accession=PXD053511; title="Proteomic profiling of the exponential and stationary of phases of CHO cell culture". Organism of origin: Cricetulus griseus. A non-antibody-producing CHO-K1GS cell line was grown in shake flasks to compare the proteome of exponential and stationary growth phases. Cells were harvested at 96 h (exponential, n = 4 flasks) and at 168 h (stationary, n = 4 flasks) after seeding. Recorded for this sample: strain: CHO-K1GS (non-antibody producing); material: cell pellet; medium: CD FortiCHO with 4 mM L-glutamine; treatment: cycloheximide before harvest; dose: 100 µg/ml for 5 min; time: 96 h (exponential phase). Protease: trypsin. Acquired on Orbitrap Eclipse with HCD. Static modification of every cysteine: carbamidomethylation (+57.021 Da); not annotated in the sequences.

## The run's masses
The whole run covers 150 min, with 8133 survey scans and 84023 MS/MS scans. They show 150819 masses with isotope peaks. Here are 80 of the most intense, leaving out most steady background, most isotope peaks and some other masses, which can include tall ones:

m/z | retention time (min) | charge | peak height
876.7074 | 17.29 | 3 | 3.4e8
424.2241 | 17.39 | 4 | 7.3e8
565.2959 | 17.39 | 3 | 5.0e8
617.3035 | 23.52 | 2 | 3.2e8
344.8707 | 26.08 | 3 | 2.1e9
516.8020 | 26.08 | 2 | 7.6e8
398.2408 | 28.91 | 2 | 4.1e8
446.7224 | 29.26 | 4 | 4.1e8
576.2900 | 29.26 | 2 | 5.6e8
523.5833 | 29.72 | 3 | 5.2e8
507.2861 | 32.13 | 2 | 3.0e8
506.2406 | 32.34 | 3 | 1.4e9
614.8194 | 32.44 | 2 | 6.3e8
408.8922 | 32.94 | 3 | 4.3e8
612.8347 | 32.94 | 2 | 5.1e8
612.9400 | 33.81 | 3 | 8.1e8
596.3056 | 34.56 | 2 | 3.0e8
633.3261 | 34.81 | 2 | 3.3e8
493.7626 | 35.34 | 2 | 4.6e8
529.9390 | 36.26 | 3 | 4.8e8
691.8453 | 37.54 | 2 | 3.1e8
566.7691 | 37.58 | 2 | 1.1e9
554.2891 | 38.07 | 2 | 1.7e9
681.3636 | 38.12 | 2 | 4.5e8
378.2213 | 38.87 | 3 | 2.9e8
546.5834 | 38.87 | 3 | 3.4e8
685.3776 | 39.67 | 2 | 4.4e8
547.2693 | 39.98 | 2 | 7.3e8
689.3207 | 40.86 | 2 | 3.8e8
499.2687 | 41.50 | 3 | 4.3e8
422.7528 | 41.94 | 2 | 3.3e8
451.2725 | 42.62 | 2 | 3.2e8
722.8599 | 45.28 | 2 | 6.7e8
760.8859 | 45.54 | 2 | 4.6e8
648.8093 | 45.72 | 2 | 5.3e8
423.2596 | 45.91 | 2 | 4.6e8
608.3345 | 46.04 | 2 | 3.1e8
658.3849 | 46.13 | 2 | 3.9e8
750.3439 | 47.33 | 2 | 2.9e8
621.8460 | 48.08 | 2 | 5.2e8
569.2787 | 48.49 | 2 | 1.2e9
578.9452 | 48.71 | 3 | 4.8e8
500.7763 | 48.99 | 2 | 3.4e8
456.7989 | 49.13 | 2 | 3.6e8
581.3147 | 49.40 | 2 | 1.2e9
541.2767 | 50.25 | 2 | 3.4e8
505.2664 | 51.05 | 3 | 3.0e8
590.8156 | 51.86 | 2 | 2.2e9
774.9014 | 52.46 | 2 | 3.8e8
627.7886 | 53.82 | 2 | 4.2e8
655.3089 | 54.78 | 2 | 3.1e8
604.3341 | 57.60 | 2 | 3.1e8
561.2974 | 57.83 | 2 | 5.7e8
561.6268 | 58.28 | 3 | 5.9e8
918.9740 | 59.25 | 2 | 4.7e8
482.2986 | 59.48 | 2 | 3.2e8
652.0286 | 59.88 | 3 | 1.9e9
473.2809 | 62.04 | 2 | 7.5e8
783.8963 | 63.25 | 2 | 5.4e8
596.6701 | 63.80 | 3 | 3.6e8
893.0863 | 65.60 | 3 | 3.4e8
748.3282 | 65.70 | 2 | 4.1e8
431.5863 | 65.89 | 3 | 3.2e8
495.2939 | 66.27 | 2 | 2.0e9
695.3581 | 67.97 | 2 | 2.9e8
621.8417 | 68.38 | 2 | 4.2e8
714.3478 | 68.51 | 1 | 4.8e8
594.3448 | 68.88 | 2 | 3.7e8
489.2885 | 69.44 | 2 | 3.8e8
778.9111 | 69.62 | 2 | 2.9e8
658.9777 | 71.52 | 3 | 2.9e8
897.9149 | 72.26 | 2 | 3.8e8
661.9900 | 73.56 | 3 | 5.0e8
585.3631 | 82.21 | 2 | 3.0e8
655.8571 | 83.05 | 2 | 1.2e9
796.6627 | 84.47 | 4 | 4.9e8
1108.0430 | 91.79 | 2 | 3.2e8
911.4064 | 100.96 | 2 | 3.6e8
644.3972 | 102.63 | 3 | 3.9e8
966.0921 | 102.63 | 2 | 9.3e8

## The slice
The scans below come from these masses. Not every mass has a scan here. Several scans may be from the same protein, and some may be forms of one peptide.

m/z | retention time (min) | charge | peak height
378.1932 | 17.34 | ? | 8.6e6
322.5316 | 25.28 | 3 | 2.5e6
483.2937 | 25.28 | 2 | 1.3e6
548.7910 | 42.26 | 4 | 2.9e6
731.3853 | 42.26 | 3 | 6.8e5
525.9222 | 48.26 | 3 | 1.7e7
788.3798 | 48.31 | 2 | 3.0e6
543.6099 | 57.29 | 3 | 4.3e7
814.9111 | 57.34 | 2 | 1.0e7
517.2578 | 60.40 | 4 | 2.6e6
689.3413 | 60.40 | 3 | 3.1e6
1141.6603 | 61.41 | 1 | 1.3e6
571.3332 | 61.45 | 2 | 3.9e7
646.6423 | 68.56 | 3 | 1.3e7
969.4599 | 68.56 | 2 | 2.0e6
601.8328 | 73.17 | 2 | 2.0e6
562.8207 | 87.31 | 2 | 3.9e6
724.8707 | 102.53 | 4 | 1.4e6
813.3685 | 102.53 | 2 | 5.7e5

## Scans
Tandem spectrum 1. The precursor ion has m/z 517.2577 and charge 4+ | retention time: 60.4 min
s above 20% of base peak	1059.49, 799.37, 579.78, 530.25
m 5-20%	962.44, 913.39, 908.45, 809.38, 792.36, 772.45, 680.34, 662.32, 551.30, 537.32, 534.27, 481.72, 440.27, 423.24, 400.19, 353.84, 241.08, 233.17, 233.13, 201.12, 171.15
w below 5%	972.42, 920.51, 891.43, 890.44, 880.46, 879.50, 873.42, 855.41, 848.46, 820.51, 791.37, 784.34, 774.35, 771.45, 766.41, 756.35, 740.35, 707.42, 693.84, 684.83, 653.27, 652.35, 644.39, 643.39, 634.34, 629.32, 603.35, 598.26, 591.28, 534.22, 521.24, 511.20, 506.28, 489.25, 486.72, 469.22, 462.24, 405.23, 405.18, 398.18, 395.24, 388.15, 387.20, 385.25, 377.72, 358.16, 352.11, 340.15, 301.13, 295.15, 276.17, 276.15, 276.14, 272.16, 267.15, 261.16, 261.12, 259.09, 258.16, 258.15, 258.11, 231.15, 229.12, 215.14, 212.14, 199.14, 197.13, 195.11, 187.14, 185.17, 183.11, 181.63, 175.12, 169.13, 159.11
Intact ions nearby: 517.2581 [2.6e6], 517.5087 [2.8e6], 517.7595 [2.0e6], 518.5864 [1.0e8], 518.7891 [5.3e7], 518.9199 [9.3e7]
Matched peaks: 169.13 (int(VP-CO)), 171.15 (int(VV-CO)), 197.13 (int(VP)), 199.14 (int(VV)), 201.12 (int(EV-CO)), 229.12 (int(EV)), 233.13 (int(PY-CO)), 241.08 (int(EE-H2O)), 258.11 (int(QE)), 258.15 (y(2)-H2O), 258.16 (b(2)-H2O), 259.09 (int(EE)), 261.12 (int(PY)), 267.15 (b(4)-H2O^2), 276.14 (int(FQ)), 276.15 (y(2)), 276.17 (b(2)), 295.15 (int(FF)), 301.13 (int(YH)), 340.15 (int(EEV-H2O)), 353.84 (y(8)^3), 358.16 (int(EEV)), 395.24 (a(3)), 398.18 (int(PYH)), 400.19 (y(6)^2), 405.18 (int(FQE)), 405.23 (b(3)-H2O), 423.24 (b(3)), 462.24 (y(3)), 469.22 (int(PYHA)), 481.72 (y(7)^2), 521.24 (y(8)-H2O^2), 530.25 (y(8)^2), 534.22 (int(FQEE)), 534.27 (b(4)-NH3), 551.30 (b(4)), 579.78 (y(9)^2), 591.28 (y(4)), 598.26 (int(PYHAE)), 629.32 (y(10)^2), 652.35 (a(5)), 662.32 (y(5)), 680.34 (b(5)), 684.83 (y(11)-H2O^2), 693.84 (y(11)^2), 784.34 (int(PYHAEW)), 791.37 (b(6)-H2O), 792.36 (b(6)-NH3), 799.37 (y(6)), 809.38 (b(6)), 880.46 (a(7)), 890.44 (b(7)-H2O), 891.43 (b(7)-NH3), 908.45 (b(7)), 962.44 (y(7)), 1059.49 (y(8))
ID: KFFQEEVVPYHAEWEK 99%

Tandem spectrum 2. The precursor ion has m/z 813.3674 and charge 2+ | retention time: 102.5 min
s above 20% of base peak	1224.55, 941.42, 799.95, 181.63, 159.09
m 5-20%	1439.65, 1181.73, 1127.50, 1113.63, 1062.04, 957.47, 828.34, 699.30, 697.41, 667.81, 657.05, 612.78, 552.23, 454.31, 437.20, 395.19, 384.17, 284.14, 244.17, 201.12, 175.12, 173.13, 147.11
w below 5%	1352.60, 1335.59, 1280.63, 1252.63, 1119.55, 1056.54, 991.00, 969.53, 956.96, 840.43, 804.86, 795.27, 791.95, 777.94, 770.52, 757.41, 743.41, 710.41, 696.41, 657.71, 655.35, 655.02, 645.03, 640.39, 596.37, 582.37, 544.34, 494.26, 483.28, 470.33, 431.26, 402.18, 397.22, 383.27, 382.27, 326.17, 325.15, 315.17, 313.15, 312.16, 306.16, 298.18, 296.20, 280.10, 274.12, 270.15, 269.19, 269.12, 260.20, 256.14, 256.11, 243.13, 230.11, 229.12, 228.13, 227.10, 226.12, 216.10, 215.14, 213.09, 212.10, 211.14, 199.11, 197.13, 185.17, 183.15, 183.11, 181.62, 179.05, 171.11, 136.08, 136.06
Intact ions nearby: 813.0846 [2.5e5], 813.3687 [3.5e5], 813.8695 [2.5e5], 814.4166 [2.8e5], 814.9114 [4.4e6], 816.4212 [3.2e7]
Matched peaks: 159.09 (imm W), 175.12 (y(1)), 215.14 (int(LE-CO)), 216.10 (int(SQ)), 226.12 (int(QP)), 243.13 (int(LE)), 256.11 (b(2)-H2O), 256.14 (int(PW-CO)), 274.12 (b(2)), 284.14 (int(PW)), 306.16 (y(2)), 313.15 (int(SQP)), 384.17 (b(3)-H2O), 397.22 (int(PWL)), 402.18 (b(3)), 437.20 (y(3)), 552.23 (y(4)), 612.78 (y(9)^2), 667.81 (y(10)-H2O^2), 699.30 (y(5)), 804.86 (precursor-NH3^2), 828.34 (y(6)), 941.42 (y(7)), 1127.50 (y(8)), 1224.55 (y(9)), 1335.59 (y(10)-NH3), 1439.65 (y(11))
ID: WSQPWLEFDMMR 99%

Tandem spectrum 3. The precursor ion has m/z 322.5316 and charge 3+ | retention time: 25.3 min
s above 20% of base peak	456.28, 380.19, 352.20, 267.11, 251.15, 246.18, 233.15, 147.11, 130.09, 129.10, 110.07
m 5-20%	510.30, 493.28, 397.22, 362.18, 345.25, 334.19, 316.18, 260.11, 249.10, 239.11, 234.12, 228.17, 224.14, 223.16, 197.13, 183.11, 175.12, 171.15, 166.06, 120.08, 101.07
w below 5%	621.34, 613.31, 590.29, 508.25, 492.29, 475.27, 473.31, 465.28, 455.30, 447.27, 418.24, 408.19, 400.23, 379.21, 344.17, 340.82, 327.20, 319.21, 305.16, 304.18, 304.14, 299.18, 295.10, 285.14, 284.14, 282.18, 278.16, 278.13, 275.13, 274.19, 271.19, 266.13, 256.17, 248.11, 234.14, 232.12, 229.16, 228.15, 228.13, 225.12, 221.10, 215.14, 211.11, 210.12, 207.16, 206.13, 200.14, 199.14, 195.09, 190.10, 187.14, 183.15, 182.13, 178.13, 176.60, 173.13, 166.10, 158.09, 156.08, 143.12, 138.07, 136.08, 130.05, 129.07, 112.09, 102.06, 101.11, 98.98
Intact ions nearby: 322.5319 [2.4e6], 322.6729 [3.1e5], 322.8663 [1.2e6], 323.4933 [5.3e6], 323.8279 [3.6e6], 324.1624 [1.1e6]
Matched peaks: 101.07 (imm Q), 101.11 (imm K), 102.06 (imm E), 110.07 (imm H), 129.10 (y(1)-H2O), 130.09 (y(1)-NH3), 147.11 (y(1)), 171.15 (int(VV-CO)), 173.13 (y(3)^2), 199.14 (int(VV)), 200.14 (int(QV-CO)), 223.16 (a(2)), 228.13 (int(QV)), 228.17 (y(2)-H2O), 229.16 (y(2)-NH3), 239.11 (int(HE-CO)), 246.18 (y(2)), 249.10 (int(HE-H2O)), 251.15 (b(2)), 267.11 (int(HE)), 327.20 (int(QVV)), 345.25 (y(3)), 352.20 (a(3)), 362.18 (b(3)-H2O), 380.19 (b(3)), 418.24 (y(7)-NH3^2), 455.30 (y(4)-H2O), 456.28 (y(4)-NH3), 465.28 (a(4)), 473.31 (y(4)), 475.27 (b(4)-H2O), 493.28 (b(4)), 508.25 (int(HEIQ)), 621.34 (b(5))
ID: IHEIQVVK 99%

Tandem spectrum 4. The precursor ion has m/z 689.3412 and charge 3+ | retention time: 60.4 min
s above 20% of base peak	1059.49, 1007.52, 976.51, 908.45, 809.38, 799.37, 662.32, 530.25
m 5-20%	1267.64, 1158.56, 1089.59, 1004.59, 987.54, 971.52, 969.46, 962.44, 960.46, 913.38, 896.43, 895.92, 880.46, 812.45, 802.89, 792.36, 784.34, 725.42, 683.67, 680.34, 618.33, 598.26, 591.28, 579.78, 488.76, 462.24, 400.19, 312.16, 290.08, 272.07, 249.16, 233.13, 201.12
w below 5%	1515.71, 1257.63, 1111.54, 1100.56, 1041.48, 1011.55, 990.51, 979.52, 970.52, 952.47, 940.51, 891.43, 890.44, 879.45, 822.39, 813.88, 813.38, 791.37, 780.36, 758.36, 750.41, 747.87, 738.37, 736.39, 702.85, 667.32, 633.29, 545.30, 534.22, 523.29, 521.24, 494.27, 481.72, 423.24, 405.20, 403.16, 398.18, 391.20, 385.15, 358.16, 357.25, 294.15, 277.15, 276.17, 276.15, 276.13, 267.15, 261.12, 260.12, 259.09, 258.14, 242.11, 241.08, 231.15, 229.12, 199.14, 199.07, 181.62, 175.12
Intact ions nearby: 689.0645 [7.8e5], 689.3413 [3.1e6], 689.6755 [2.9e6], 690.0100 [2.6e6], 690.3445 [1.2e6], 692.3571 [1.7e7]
The same neutral mass as scan 1, in a different charge state and at about the same time. The peaks in common include scan 1's y(5), y(6), y(6)^2, y(7), y(7)^2, y(8), y(8)^2 and y(9)^2.
Matched peaks: 199.14 (int(VV)), 201.12 (int(EV-CO)), 229.12 (int(EV)), 233.13 (int(PY-CO)), 241.08 (int(EE-H2O)), 258.14 (y(2)-H2O), 259.09 (int(EE)), 261.12 (int(PY)), 267.15 (b(4)-H2O^2), 276.13 (int(FQ)), 276.15 (y(2)), 276.17 (b(2)), 358.16 (int(EEV)), 398.18 (int(PYH)), 400.19 (y(6)^2), 405.20 (b(6)^2), 423.24 (b(3)), 462.24 (y(3)), 481.72 (y(7)^2), 521.24 (y(8)-H2O^2), 530.25 (y(8)^2), 534.22 (int(FQEE)), 579.78 (y(9)^2), 591.28 (y(4)), 598.26 (int(PYHAE)), 662.32 (y(5)), 680.34 (b(5)), 683.67 (precursor-NH3^3), 702.85 (b(11)^2), 738.37 (b(12)^2), 758.36 (y(12)^2), 784.34 (int(PYHAEW)), 791.37 (b(6)-H2O), 792.36 (b(6)-NH3), 799.37 (y(6)), 802.89 (b(13)^2), 809.38 (b(6)), 813.38 (y(13)-H2O^2), 813.88 (y(13)-NH3^2), 822.39 (y(13)^2), 880.46 (a(7)), 890.44 (b(7)-H2O), 891.43 (b(7)-NH3), 895.92 (b(14)^2), 896.43 (b(14)^2+i), 908.45 (b(7)), 960.46 (b(15)^2), 962.44 (y(7)), 969.46 (y(15)^2), 979.52 (a(8)), 1007.52 (b(8)), 1041.48 (y(8)-H2O), 1059.49 (y(8)), 1158.56 (y(9)), 1257.63 (y(10)), 1267.64 (b(10)), 1515.71 (y(12))
ID: KFFQEEVVPYHAEWEK 99%
Likely interfering peptide: KVNEIKDILAQSPAAEPLK, 3+, precursor 688.73. Ions: 357.25 (y(3)), 725.42 (y(7)), 812.45 (y(8)), 940.51 (y(9)), 1011.55 (y(10))

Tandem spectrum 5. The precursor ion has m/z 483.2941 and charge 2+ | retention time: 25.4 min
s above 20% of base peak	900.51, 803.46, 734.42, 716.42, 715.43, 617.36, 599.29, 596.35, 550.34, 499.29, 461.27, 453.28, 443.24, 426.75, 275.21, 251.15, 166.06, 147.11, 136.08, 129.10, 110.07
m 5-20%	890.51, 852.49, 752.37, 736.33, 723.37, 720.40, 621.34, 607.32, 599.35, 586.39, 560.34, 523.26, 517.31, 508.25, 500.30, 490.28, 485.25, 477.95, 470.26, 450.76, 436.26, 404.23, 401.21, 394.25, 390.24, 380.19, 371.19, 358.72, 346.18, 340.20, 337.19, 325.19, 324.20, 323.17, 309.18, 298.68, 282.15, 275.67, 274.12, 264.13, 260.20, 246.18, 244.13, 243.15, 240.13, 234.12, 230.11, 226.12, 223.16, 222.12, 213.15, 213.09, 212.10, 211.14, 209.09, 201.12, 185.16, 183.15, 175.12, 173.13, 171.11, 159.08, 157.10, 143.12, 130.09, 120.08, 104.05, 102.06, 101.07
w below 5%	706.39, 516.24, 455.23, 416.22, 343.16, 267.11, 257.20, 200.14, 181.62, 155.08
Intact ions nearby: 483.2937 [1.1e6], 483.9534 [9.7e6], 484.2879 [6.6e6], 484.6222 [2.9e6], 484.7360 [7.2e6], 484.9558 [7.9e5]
Same neutral mass as scan 3, at another charge and at about the same time. Recurring here: scan 3's b(2), b(3), b(5), y(1) and y(2).
Matched peaks: 101.07 (imm Q), 102.06 (imm E), 110.07 (imm H), 129.10 (y(1)-H2O), 130.09 (y(1)-NH3), 147.11 (y(1)), 223.16 (a(2)), 246.18 (y(2)), 251.15 (b(2)), 371.19 (int(EIQ)), 380.19 (b(3)), 426.75 (y(7)^2), 470.26 (int(EIQV)), 508.25 (int(HEIQ)), 586.39 (y(5)), 621.34 (b(5)), 715.43 (y(6)), 720.40 (b(6)), 852.49 (y(7))
ID: IHEIQVVK 99%
Likely interfering peptide: KNPLPPSVGVADKK, 3+, precursor 483.95. Ions: 243.15 (b(2)), 275.21 (y(2)), 340.20 (b(3)), 390.24 (y(3)), 453.28 (b(4)), 461.27 (y(4)), 550.34 (b(5)), 560.34 (y(5)), 617.36 (y(6)), 734.42 (b(7)), 803.46 (y(8)), 890.51 (b(9)), 900.51 (y(9))

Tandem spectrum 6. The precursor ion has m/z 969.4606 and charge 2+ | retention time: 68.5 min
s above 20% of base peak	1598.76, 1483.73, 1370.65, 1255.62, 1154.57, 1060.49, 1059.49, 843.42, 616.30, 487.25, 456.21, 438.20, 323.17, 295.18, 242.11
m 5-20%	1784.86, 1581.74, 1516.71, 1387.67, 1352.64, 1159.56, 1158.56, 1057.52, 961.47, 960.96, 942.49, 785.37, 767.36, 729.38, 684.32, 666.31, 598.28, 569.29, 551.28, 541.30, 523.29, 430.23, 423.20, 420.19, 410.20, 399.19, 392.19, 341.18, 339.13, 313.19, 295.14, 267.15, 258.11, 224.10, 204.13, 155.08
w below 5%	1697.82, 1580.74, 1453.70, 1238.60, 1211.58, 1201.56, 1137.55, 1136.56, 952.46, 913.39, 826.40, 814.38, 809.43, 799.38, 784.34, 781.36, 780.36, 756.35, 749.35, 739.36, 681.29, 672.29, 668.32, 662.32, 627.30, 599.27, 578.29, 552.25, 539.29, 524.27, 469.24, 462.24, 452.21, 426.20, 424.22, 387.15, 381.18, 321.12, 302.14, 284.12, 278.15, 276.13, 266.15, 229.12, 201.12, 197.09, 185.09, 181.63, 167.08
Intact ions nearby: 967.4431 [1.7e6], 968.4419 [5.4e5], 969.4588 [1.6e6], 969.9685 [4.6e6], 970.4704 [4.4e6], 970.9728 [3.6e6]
Compared with scan 1, the neutral mass is about 128.10 Da lighter. The peaks in common include that scan's y(3), y(5), y(6) and y(8). Moved by the same mass: that scan's b(3) to 295.14 (b(2) here), b(4) to 423.20 (b(3) here), b(5) to 552.25 (b(4) here), b(6) to 681.29 (b(5) here), b(7) to 780.36 (b(6) here).
Matched peaks: 267.15 (a(2)), 295.14 (b(2)), 423.20 (b(3)), 462.24 (y(3)), 552.25 (b(4)), 662.32 (y(5)), 681.29 (b(5)), 780.36 (b(6)), 781.36 (y(6)-H2O), 799.38 (y(6)), 1059.49 (y(8)), 1158.56 (y(9))
ID: FFQEEVVPYHAEWEK 90%

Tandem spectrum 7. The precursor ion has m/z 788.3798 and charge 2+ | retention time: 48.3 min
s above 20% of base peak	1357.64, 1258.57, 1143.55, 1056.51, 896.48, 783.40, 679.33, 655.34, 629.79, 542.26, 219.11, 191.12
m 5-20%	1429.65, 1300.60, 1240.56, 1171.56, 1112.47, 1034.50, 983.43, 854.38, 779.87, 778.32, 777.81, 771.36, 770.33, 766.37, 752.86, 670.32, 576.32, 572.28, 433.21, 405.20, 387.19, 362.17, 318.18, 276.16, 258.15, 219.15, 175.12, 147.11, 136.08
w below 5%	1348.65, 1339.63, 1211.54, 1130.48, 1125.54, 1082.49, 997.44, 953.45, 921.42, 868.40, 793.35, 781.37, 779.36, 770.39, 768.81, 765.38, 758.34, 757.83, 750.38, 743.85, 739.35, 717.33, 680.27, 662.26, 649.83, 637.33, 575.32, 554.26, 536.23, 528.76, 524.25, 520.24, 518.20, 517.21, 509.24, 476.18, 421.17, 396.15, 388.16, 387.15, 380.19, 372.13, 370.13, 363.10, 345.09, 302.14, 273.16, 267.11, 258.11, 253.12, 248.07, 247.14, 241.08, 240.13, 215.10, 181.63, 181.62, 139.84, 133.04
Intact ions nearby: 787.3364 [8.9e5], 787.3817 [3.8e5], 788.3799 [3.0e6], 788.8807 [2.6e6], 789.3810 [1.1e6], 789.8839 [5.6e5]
Matched peaks: 133.04 (imm C(cam)), 147.11 (y(1)), 191.12 (a(2)), 215.10 (int(VD)), 219.11 (b(2)), 219.15 (int(FV-CO)), 247.14 (int(FV)), 248.07 (int(SC)), 258.15 (y(2)-H2O), 267.11 (int(HE)), 276.16 (y(2)), 302.14 (int(VDS)), 318.18 (b(3)), 345.09 (int(DSC-H2O)), 362.17 (int(FVD)), 363.10 (int(DSC)), 380.19 (int(LHE)), 387.19 (y(3)-H2O), 396.15 (int(HEE)), 405.20 (y(3)), 433.21 (b(4)), 476.18 (int(DSCL)), 509.24 (int(LHEE)), 520.24 (b(5)), 524.25 (y(4)-H2O), 528.76 (y(8)^2), 542.26 (y(4)), 572.28 (y(9)^2), 629.79 (y(10)^2), 637.33 (y(5)-H2O), 655.34 (y(5)), 662.26 (b(6)-H2O), 670.32 (y(11)-H2O^2), 679.33 (y(11)^2), 680.27 (b(6)), 743.85 (y(12)-H2O^2), 752.86 (y(12)^2), 765.38 (y(6)-H2O), 766.37 (y(6)-NH3), 779.87 (precursor-NH3^2), 783.40 (y(6)), 793.35 (b(7)), 896.48 (y(7)), 921.42 (b(8)), 1034.50 (b(9)), 1056.51 (y(8)), 1125.54 (y(9)-H2O), 1143.55 (y(9)), 1171.56 (b(10)), 1240.56 (y(10)-H2O), 1258.57 (y(10)), 1300.60 (b(11)), 1339.63 (y(11)-H2O), 1357.64 (y(11)), 1429.65 (b(12))
ID: AFVDSCLQLHEEK 99%

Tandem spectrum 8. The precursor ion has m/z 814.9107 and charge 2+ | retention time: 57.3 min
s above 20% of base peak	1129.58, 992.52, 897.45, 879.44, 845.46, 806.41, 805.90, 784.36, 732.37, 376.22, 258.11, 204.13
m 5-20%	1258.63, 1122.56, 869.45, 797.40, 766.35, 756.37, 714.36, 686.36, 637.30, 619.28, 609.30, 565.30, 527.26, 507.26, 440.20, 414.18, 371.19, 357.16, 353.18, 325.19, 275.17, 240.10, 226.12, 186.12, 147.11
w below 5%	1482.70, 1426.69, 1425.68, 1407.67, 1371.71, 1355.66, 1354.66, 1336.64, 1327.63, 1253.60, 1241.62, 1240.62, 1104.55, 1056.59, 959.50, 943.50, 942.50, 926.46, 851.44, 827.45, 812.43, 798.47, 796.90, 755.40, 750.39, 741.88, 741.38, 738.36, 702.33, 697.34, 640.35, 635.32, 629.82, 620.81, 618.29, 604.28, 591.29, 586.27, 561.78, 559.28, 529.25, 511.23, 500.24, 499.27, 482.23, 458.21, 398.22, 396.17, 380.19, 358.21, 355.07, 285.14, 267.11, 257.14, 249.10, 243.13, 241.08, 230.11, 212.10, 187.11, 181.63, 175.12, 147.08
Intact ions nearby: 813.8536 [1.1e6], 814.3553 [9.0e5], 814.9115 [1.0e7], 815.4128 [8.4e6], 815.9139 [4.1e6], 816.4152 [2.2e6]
Matched peaks: 147.11 (y(1)), 186.12 (y(2)-H2O), 187.11 (y(2)-NH3), 204.13 (y(2)), 226.12 (int(PQ)), 230.11 (a(2)), 240.10 (b(2)-H2O), 241.08 (b(2)-NH3), 243.13 (int(IE)), 249.10 (int(EH-H2O)), 257.14 (int(HF-CO)), 258.11 (b(2)), 267.11 (int(EH)), 275.17 (y(3)), 285.14 (int(HF)), 353.18 (b(3)-H2O), 357.16 (int(PQM)), 358.21 (y(4)-H2O), 371.19 (b(3)), 376.22 (y(4)), 380.19 (int(IEH)), 396.17 (int(EHF-H2O)), 398.22 (int(HFI)), 414.18 (int(EHF)), 458.21 (int(PQMT)), 482.23 (b(4)-H2O), 500.24 (b(4)), 507.26 (y(5)), 527.26 (int(IEHF)), 529.25 (int(PQMTA)), 561.78 (b(9)^2), 565.30 (y(10)^2), 586.27 (int(PQMTAG)), 609.30 (a(5)), 618.29 (y(6)-NH3), 619.28 (b(5)-H2O), 620.81 (y(11)-H2O^2), 629.82 (y(11)^2), 635.32 (y(6)), 637.30 (b(5)), 686.36 (y(12)^2), 714.36 (y(7)-H2O), 732.37 (y(7)), 741.38 (y(13)-H2O^2), 741.88 (y(13)-NH3^2), 750.39 (y(13)^2), 756.37 (a(6)), 766.35 (b(6)-H2O), 784.36 (b(6)), 805.90 (precursor-H2O^2), 806.41 (precursor-H2O^2+i), 827.45 (y(8)-H2O), 845.46 (y(8)), 869.45 (a(7)), 879.44 (b(7)-H2O), 897.45 (b(7)), 992.52 (y(9)), 1104.55 (b(9)-H2O), 1122.56 (b(9)), 1129.58 (y(10)), 1240.62 (y(11)-H2O), 1241.62 (y(11)-H2O+i), 1253.60 (b(10)), 1258.63 (y(11)), 1336.64 (b(11)-H2O), 1354.66 (b(11)), 1355.66 (b(11)+i), 1371.71 (y(12)), 1407.67 (b(12)-H2O), 1425.68 (b(12)), 1426.69 (b(12)+i), 1482.70 (b(13))
ID: EQIEHFIPQMTAGK 99%

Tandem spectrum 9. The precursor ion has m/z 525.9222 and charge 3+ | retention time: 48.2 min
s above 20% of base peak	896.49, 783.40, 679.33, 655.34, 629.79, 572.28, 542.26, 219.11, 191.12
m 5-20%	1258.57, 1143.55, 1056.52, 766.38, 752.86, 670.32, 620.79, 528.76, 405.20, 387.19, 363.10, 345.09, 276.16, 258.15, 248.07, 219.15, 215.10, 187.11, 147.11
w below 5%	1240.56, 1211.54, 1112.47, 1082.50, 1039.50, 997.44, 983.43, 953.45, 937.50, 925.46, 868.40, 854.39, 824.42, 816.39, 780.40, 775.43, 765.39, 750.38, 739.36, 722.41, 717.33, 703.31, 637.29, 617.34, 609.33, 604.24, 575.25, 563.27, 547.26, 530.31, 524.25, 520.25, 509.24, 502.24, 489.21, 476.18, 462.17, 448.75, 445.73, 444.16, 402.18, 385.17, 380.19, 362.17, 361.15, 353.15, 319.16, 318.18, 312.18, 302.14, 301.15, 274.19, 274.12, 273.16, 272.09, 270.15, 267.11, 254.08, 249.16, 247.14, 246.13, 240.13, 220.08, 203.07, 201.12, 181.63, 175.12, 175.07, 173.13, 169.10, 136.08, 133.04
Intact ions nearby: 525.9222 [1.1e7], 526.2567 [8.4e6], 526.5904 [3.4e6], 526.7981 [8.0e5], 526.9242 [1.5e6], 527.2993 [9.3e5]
Same neutral mass as scan 7, in a different charge state and at about the same time. Recurring here: scan 7's y(8), y(8)^2, y(9), y(9)^2, y(10), y(10)^2, y(11)^2 and y(12)^2.
Matched peaks: 133.04 (imm C(cam)), 147.11 (y(1)), 175.07 (int(DS-CO)), 187.11 (int(VD-CO)), 191.12 (a(2)), 203.07 (int(DS)), 215.10 (int(VD)), 219.11 (b(2)), 219.15 (int(FV-CO)), 220.08 (int(SC-CO)), 246.13 (int(CL-CO)), 247.14 (int(FV)), 248.07 (int(SC)), 258.15 (y(2)-H2O), 267.11 (int(HE)), 274.12 (int(CL)), 276.16 (y(2)), 302.14 (int(VDS)), 318.18 (b(3)), 345.09 (int(DSC-H2O)), 361.15 (int(SCL)), 362.17 (int(FVD)), 363.10 (int(DSC)), 380.19 (int(LHE)), 387.19 (y(3)-H2O), 402.18 (int(CLQ)), 405.20 (y(3)), 448.75 (y(7)^2), 462.17 (int(VDSC)), 476.18 (int(DSCL)), 489.21 (int(SCLQ)), 502.24 (y(12)^3), 509.24 (int(LHEE)), 520.25 (precursor-NH3^3), 524.25 (y(4)-H2O), 528.76 (y(8)^2), 542.26 (y(4)), 563.27 (y(9)-H2O^2), 572.28 (y(9)^2), 620.79 (y(10)-H2O^2), 629.79 (y(10)^2), 655.34 (y(5)), 670.32 (y(11)-H2O^2), 679.33 (y(11)^2), 752.86 (y(12)^2), 765.39 (y(6)-H2O), 766.38 (y(6)-NH3), 783.40 (y(6)), 896.49 (y(7)), 1039.50 (y(8)-NH3), 1056.52 (y(8)), 1143.55 (y(9)), 1240.56 (y(10)-H2O), 1258.57 (y(10))
ID: AFVDSCLQLHEEK 99%

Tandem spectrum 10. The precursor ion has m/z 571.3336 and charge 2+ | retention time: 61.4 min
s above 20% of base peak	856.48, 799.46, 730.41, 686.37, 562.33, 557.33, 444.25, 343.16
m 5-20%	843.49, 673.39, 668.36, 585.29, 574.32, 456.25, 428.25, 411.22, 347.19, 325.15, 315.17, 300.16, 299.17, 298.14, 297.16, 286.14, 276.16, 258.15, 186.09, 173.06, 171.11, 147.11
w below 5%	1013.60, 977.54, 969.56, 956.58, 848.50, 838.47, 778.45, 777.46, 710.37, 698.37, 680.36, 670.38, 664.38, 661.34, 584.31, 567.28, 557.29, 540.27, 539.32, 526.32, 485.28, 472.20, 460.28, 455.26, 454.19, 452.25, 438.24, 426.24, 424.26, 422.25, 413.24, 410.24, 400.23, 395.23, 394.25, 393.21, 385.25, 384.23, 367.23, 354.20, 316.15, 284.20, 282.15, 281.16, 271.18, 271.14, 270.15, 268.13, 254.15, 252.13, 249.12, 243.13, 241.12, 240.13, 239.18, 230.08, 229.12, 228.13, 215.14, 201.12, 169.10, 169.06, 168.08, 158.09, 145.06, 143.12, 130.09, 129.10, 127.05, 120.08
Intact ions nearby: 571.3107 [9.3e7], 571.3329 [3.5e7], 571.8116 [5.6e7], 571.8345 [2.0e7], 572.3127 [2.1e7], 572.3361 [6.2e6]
Matched peaks: 129.10 (y(1)-H2O), 130.09 (y(1)-NH3), 147.11 (y(1)), 158.09 (a(2)), 168.08 (b(2)-H2O), 169.06 (b(2)-NH3), 186.09 (b(2)), 258.15 (y(2)-H2O), 271.14 (int(GVN)), 271.18 (a(3)), 276.16 (y(2)), 281.16 (b(3)-H2O), 282.15 (b(3)-NH3), 284.20 (int(GLL)), 299.17 (b(3)), 347.19 (y(3)), 384.23 (int(LGVN)), 394.25 (b(4)-H2O), 395.23 (b(4)-NH3), 422.25 (y(8)^2), 452.25 (b(5)-NH3), 460.28 (y(4)), 557.29 (y(5)-NH3), 562.33 (precursor-H2O^2), 574.32 (y(5)), 664.38 (b(7)-H2O), 673.39 (y(6)), 730.41 (y(7)), 777.46 (b(8)-H2O), 778.45 (b(8)-NH3), 843.49 (y(8)), 848.50 (b(9)-H2O), 956.58 (y(9)), 977.54 (b(10)-H2O), 1013.60 (y(10))
ID: QGLLGVNIAEK 99%

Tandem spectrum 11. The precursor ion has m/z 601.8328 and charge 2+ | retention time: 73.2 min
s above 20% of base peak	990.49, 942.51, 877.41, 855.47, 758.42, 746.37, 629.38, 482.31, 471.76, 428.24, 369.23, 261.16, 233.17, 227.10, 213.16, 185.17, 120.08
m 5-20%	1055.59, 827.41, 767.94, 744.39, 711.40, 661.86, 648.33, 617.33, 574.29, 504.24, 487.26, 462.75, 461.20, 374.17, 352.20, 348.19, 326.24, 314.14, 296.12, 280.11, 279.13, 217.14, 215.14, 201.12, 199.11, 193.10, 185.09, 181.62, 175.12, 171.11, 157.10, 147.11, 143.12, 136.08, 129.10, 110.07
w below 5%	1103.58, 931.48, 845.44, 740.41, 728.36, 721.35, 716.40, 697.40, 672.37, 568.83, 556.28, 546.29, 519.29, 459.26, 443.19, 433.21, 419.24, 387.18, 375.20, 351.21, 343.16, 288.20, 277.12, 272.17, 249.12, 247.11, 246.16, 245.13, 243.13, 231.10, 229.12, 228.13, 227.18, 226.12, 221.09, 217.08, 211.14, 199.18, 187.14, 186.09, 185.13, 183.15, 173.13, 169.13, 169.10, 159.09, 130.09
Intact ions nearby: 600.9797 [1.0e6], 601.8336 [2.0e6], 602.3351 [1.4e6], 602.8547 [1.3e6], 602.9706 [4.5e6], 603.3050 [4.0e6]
Matched peaks: 120.08 (imm F), 157.10 (int(SP-CO)), 173.13 (int(LS-CO)), 175.12 (y(1)), 183.15 (int(IP-CO)), 185.09 (int(SP)), 199.11 (int(PE-CO)), 201.12 (int(LS)), 211.14 (int(IP)), 227.10 (int(PE)), 233.17 (a(2)), 249.12 (int(EF-CO)), 261.16 (b(2)), 272.17 (y(2)), 277.12 (int(EF)), 296.12 (int(SPE-H2O)), 314.14 (int(SPE)), 348.19 (b(3)), 351.21 (y(3)-H2O), 352.20 (y(3)-NH3), 369.23 (y(3)), 374.17 (int(PEF)), 419.24 (y(7)-H2O^2), 428.24 (y(7)^2), 461.20 (int(SPEF)), 462.75 (y(8)-H2O^2), 471.76 (y(8)^2), 482.31 (y(4)), 487.26 (int(PEFI)), 519.29 (y(9)-H2O^2), 546.29 (a(5)), 556.28 (b(5)-H2O), 574.29 (b(5)), 629.38 (y(5)), 721.35 (b(6)), 740.41 (y(6)-H2O), 758.42 (y(6)), 855.47 (y(7)), 942.51 (y(8)), 1055.59 (y(9))
ID: FLSPEFIPPR 99%
Likely interfering peptide: VLLMELEEAR, 2+, precursor 601.83. Ions: 213.16 (b(2)), 246.16 (y(2)), 326.24 (b(3)), 375.20 (y(3)), 504.24 (y(4)), 617.33 (y(5)), 746.37 (y(6)), 877.41 (y(7)), 990.49 (y(8)), 1103.58 (y(9))

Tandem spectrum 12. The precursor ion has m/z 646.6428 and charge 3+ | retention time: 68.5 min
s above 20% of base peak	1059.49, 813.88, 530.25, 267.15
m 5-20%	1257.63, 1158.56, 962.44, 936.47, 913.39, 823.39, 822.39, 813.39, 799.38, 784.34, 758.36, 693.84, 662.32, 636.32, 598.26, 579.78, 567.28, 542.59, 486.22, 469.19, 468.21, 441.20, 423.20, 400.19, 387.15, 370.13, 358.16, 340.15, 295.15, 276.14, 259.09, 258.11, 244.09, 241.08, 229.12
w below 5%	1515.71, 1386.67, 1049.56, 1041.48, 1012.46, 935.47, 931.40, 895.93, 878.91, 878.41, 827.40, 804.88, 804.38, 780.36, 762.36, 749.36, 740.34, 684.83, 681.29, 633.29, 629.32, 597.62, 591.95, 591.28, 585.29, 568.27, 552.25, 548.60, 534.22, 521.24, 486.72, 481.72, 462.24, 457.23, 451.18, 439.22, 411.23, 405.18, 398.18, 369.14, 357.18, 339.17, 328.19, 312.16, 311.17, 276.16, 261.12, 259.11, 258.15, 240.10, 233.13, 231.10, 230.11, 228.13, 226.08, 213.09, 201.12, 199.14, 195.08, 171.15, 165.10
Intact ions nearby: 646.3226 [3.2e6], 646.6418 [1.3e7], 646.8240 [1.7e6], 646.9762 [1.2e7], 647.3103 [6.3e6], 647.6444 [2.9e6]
Same neutral mass as scan 6, at another charge and at about the same time. The peaks in common include that scan's b(4), b(5), b(6), y(3), y(5), y(6), y(8) and y(9).
Matched peaks: 171.15 (int(VV-CO)), 199.14 (int(VV)), 201.12 (int(EV-CO)), 229.12 (int(EV)), 230.11 (int(QE-CO)), 231.10 (int(EE-CO)), 233.13 (int(PY-CO)), 240.10 (int(QE-H2O)), 241.08 (int(EE-H2O)), 258.11 (int(QE)), 258.15 (y(2)-H2O), 259.09 (int(EE)), 261.12 (int(PY)), 267.15 (a(2)), 276.14 (int(FQ)), 276.16 (y(2)), 295.15 (b(2)), 328.19 (int(EVV)), 340.15 (int(EEV-H2O)), 358.16 (int(EEV)), 369.14 (int(QEE-H2O)), 387.15 (int(QEE)), 398.18 (int(PYH)), 400.19 (y(6)^2), 405.18 (int(FQE)), 423.20 (b(3)), 457.23 (int(EEVV)), 462.24 (y(3)), 481.72 (y(7)^2), 486.22 (int(QEEV)), 521.24 (y(8)-H2O^2), 530.25 (y(8)^2), 534.22 (int(FQEE)), 548.60 (y(13)^3), 552.25 (b(4)), 579.78 (y(9)^2), 591.28 (y(4)), 597.62 (y(14)^3), 598.26 (int(PYHAE)), 629.32 (y(10)^2), 662.32 (y(5)), 681.29 (b(5)), 684.83 (y(11)-H2O^2), 693.84 (y(11)^2), 749.36 (y(12)-H2O^2), 758.36 (y(12)^2), 780.36 (b(6)), 784.34 (int(PYHAEW)), 799.38 (y(6)), 813.39 (y(13)-H2O^2), 813.88 (y(13)-NH3^2), 822.39 (y(13)^2), 895.93 (y(14)^2), 962.44 (y(7)), 1041.48 (y(8)-H2O), 1059.49 (y(8)), 1158.56 (y(9)), 1257.63 (y(10)), 1386.67 (y(11)), 1515.71 (y(12))
ID: FFQEEVVPYHAEWEK 99%

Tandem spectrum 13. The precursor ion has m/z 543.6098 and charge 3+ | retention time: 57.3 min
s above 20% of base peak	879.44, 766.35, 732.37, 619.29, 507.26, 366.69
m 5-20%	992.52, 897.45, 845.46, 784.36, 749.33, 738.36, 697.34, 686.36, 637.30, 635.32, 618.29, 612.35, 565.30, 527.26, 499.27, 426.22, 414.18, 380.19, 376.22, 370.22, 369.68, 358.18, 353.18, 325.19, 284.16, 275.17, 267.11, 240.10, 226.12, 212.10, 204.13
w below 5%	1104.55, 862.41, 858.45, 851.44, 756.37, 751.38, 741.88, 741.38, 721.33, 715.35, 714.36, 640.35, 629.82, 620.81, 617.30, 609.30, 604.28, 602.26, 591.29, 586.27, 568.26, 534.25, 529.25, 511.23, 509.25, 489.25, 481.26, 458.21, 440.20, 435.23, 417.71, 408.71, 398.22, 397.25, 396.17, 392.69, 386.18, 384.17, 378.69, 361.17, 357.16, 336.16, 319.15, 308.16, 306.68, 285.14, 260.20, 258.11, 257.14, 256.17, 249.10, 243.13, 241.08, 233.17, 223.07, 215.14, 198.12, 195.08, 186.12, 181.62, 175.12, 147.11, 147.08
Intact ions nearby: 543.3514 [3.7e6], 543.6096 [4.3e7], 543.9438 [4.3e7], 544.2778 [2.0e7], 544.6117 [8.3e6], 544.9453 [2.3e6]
Same neutral mass as scan 8, at another charge and at about the same time. Shared peaks include scan 8's y(5), y(6), y(7), y(8), y(9), y(10)^2, y(11)^2 and y(12)^2.
Matched peaks: 147.11 (y(1)), 186.12 (y(2)-H2O), 198.12 (int(PQ-CO)), 204.13 (y(2)), 215.14 (int(IE-CO)), 226.12 (int(PQ)), 240.10 (b(2)-H2O), 241.08 (b(2)-NH3), 243.13 (int(IE)), 249.10 (int(EH-H2O)), 257.14 (int(HF-CO)), 258.11 (b(2)), 267.11 (int(EH)), 275.17 (y(3)), 285.14 (int(HF)), 319.15 (b(5)^2), 353.18 (b(3)-H2O), 357.16 (int(PQM)), 358.18 (y(7)-NH3^2), 366.69 (y(7)^2), 376.22 (y(4)), 380.19 (int(IEH)), 384.17 (b(6)-NH3^2), 392.69 (b(6)^2), 396.17 (int(EHF-H2O)), 398.22 (int(HFI)), 414.18 (int(EHF)), 458.21 (int(PQMT)), 489.25 (y(5)-H2O), 507.26 (y(5)), 527.26 (int(IEHF)), 529.25 (int(PQMTA)), 565.30 (y(10)^2), 586.27 (int(PQMTAG)), 609.30 (a(5)), 618.29 (y(6)-NH3), 619.29 (b(5)-H2O), 620.81 (y(11)-H2O^2), 629.82 (y(11)^2), 635.32 (y(6)), 637.30 (b(5)), 686.36 (y(12)^2), 714.36 (y(7)-H2O), 732.37 (y(7)), 741.38 (y(13)-H2O^2), 741.88 (y(13)-NH3^2), 756.37 (a(6)), 766.35 (b(6)-H2O), 784.36 (b(6)), 845.46 (y(8)), 879.44 (b(7)-H2O), 897.45 (b(7)), 992.52 (y(9)), 1104.55 (b(9)-H2O)
ID: EQIEHFIPQMTAGK 99%

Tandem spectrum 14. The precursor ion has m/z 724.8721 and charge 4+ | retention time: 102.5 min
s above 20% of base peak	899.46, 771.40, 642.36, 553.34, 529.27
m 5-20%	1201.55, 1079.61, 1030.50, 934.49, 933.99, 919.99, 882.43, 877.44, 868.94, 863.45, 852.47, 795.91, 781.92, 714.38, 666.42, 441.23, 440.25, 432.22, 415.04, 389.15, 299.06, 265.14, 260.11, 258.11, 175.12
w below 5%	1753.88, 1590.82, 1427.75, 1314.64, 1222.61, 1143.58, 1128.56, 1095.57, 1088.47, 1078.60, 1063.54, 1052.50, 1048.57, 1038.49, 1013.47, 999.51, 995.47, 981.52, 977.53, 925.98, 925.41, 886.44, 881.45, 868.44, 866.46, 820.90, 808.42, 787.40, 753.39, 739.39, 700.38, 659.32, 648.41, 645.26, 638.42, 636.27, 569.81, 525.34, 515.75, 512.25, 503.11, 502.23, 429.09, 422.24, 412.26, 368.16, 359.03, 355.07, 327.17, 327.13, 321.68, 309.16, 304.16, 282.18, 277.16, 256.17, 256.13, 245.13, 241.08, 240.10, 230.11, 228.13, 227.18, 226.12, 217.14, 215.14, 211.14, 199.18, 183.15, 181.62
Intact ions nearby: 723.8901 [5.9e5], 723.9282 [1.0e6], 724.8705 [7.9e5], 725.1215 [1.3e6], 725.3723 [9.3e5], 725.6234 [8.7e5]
Matched peaks: 175.12 (y(1)), 183.15 (a(2)), 199.18 (int(LL-CO)), 211.14 (b(2)), 217.14 (int(LM-CO)), 226.12 (int(PQ)), 227.18 (int(LL)), 230.11 (int(ASA)), 240.10 (int(QE-H2O)), 245.13 (int(LM)), 256.13 (int(PAS)), 258.11 (int(QE)), 260.11 (int(MQ)), 265.14 (y(4)^2), 277.16 (int(YL)), 282.18 (b(3)), 304.16 (y(2)), 321.68 (y(5)^2), 327.13 (int(YY)), 327.17 (int(PASA)), 368.16 (int(GFY)), 389.15 (int(MQE)), 412.26 (a(5)), 422.24 (b(5)-H2O), 432.22 (y(3)), 440.25 (b(5)), 441.23 (y(7)-H2O^2), 502.23 (int(LMQE)), 512.25 (y(4)-NH3), 515.75 (y(8)^2), 525.34 (a(6)), 529.27 (y(4)), 553.34 (b(6)), 638.42 (a(7)), 642.36 (y(5)), 648.41 (b(7)-H2O), 666.42 (b(7)), 714.38 (b(14)^2), 753.39 (y(6)-H2O), 771.40 (y(6)), 787.40 (b(15)-NH3^2), 795.91 (b(15)^2), 868.44 (b(16)-H2O^2), 868.94 (b(16)-NH3^2), 877.44 (b(16)^2), 881.45 (y(7)-H2O), 882.43 (y(7)-NH3), 899.46 (y(7)), 933.99 (b(17)^2), 934.49 (b(17)^2+i), 981.52 (b(10)), 999.51 (b(18)^2), 1013.47 (y(8)-NH3), 1030.50 (y(8)), 1063.54 (b(19)^2), 1095.57 (b(11)), 1143.58 (y(9)), 1427.75 (b(14)), 1590.82 (b(15)), 1753.88 (b(16))
ID: LPASALLGEENKGFYYLMQELPQER 98%

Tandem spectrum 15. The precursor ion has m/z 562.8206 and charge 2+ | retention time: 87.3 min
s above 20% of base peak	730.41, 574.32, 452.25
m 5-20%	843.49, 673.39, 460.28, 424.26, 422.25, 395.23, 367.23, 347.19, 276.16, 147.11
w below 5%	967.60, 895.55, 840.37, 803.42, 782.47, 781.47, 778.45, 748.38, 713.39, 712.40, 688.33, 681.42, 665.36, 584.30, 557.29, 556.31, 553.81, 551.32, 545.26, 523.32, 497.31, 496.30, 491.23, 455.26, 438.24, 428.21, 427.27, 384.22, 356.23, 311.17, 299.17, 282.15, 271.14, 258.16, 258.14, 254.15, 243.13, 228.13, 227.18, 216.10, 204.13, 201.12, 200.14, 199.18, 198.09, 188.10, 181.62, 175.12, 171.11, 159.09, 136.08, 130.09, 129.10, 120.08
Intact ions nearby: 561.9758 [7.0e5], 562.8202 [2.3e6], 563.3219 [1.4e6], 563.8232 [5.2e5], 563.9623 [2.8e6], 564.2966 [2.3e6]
Against scan 10, the neutral mass is about 17.03 Da lighter. The peaks in common include that scan's y(2), y(3), y(4), y(5), y(6), y(7), y(8) and y(8)^2. Moved by the same mass: scan 10's b(3) to 282.15.
Matched peaks: 129.10 (y(1)-H2O), 130.09 (y(1)-NH3), 147.11 (y(1)), 171.11 (int(GL)), 199.18 (int(LL-CO)), 200.14 (int(NI-CO)), 227.18 (int(LL)), 228.13 (int(NI)), 254.15 (a(3)), 258.14 (y(2)-H2O), 271.14 (int(GVN)), 276.16 (y(2)), 282.15 (b(3)), 299.17 (int(NIA)), 347.19 (y(3)), 367.23 (a(4)), 384.22 (int(LGVN)), 395.23 (b(4)), 422.25 (y(8)^2), 424.26 (a(5)), 428.21 (int(NIAE)), 452.25 (b(5)), 460.28 (y(4)), 523.32 (a(6)), 551.32 (b(6)), 553.81 (precursor-H2O^2), 556.31 (y(5)-H2O), 557.29 (y(5)-NH3), 574.32 (y(5)), 665.36 (b(7)), 673.39 (y(6)), 712.40 (y(7)-H2O), 713.39 (y(7)-NH3), 730.41 (y(7)), 778.45 (b(8)), 843.49 (y(8))
ID: (pyro)-QGLLGVNIAEK 99%

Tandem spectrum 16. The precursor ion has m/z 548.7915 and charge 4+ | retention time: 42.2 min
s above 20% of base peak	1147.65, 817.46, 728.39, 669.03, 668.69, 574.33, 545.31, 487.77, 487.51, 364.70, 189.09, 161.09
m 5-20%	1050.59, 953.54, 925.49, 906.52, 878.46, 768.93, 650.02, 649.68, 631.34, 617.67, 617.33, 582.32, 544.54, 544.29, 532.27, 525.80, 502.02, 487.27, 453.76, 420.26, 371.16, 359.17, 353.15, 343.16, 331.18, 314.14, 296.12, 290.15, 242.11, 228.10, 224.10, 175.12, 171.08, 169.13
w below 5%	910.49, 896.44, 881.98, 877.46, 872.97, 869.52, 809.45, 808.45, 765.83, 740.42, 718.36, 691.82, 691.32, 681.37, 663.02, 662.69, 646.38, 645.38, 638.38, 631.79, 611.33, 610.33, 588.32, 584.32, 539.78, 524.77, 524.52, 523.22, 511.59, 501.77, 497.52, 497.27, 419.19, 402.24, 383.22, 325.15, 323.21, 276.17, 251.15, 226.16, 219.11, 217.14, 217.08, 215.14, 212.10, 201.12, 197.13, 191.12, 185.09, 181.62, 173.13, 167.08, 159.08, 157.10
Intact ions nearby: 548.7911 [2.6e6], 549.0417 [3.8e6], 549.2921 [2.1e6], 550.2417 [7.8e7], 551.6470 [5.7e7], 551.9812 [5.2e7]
Matched peaks: 157.10 (int(PS-CO)), 159.08 (int(TG)), 161.09 (a(2)), 167.08 (int(PS-H2O)), 169.13 (int(PV-CO)), 171.08 (b(2)-H2O), 175.12 (y(1)), 185.09 (int(PS)), 189.09 (b(2)), 197.13 (int(PV)), 212.10 (int(PGG)), 217.08 (int(SE)), 224.10 (int(GPS-H2O)), 226.16 (int(KP)), 228.10 (b(3)-H2O), 242.11 (int(GPS)), 276.17 (int(FK)), 290.15 (y(2)), 296.12 (int(PSE-H2O)), 314.14 (int(PSE)), 323.21 (int(KPP)), 325.15 (b(4)-H2O), 343.16 (b(4)), 359.17 (int(PGGF)), 364.70 (y(6)^2), 371.16 (int(GPSE)), 383.22 (y(10)^3), 419.19 (y(3)), 420.26 (int(KPPP)), 487.27 (int(PGGFK)), 487.51 (y(18)^4), 487.77 (y(18)^4+i), 501.77 (y(19)^4), 502.02 (y(19)^4+i), 525.80 (y(9)^2), 532.27 (y(4)), 544.29 (precursor-H2O^4), 544.54 (precursor-NH3^4), 545.31 (y(15)^3), 574.33 (y(10)^2), 584.32 (int(PGGFKP)), 588.32 (y(16)^3), 617.33 (y(17)^3), 617.67 (y(17)^3+i), 631.34 (y(5)), 638.38 (y(11)^2), 649.68 (y(18)^3), 650.02 (y(18)^3+i), 668.69 (y(19)^3), 669.03 (y(19)^3+i), 728.39 (y(6)), 740.42 (y(13)^2), 768.93 (y(14)^2), 808.45 (y(15)-H2O^2), 817.46 (y(15)^2), 872.97 (y(16)-H2O^2), 881.98 (y(16)^2), 925.49 (y(17)^2), 953.54 (y(8)), 1050.59 (y(9)), 1147.65 (y(10))
ID: STGPSEPGGFKPPPKPVLEDR 99%

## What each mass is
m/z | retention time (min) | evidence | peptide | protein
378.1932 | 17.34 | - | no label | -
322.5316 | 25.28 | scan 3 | IHEIQVVK | Mrpl19
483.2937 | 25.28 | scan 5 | IHEIQVVK | Mrpl19
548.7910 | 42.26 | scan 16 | STGPSEPGGFKPPPKPVLEDR | Mrpl19
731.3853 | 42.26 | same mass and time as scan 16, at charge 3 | STGPSEPGGFKPPPKPVLEDR | Mrpl19
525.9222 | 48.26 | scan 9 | AFVDSCLQLHEEK | Acadl
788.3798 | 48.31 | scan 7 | AFVDSCLQLHEEK | Acadl
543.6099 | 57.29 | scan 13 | EQIEHFIPQMTAGK | Acadl
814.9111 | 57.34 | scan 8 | EQIEHFIPQMTAGK | Acadl
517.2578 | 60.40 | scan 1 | KFFQEEVVPYHAEWEK | Acadl
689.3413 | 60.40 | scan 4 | KFFQEEVVPYHAEWEK | Acadl
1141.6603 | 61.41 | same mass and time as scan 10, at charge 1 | QGLLGVNIAEK | Acadl
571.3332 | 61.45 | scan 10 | QGLLGVNIAEK | Acadl
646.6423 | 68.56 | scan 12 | FFQEEVVPYHAEWEK | Acadl
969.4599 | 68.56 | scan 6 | FFQEEVVPYHAEWEK | Acadl
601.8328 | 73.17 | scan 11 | FLSPEFIPPR | Mrpl19
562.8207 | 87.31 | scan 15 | (pyro)-QGLLGVNIAEK | Acadl
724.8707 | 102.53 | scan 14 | LPASALLGEENKGFYYLMQELPQER | Acadl
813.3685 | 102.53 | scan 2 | WSQPWLEFDMMR | Mrpl19

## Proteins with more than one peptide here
- Scans 1, 4, 6, 7, 8, 9, 10, 12, 13, 14 and 15: 6 peptides of Long-chain specific acyl-CoA dehydrogenase, mitochondrial (Acadl, A0A061IJV6). These scans cover residues 66-81, 96-106, 152-165, 268-292 and 346-358 of its 430 residues.
- Scans 2, 3, 5, 11 and 16: 4 peptides of Large ribosomal subunit protein bL19m (Mrpl19, G3H0P3). These scans cover residues 45-65, 75-84, 171-178 and 260-271 of its 292 residues.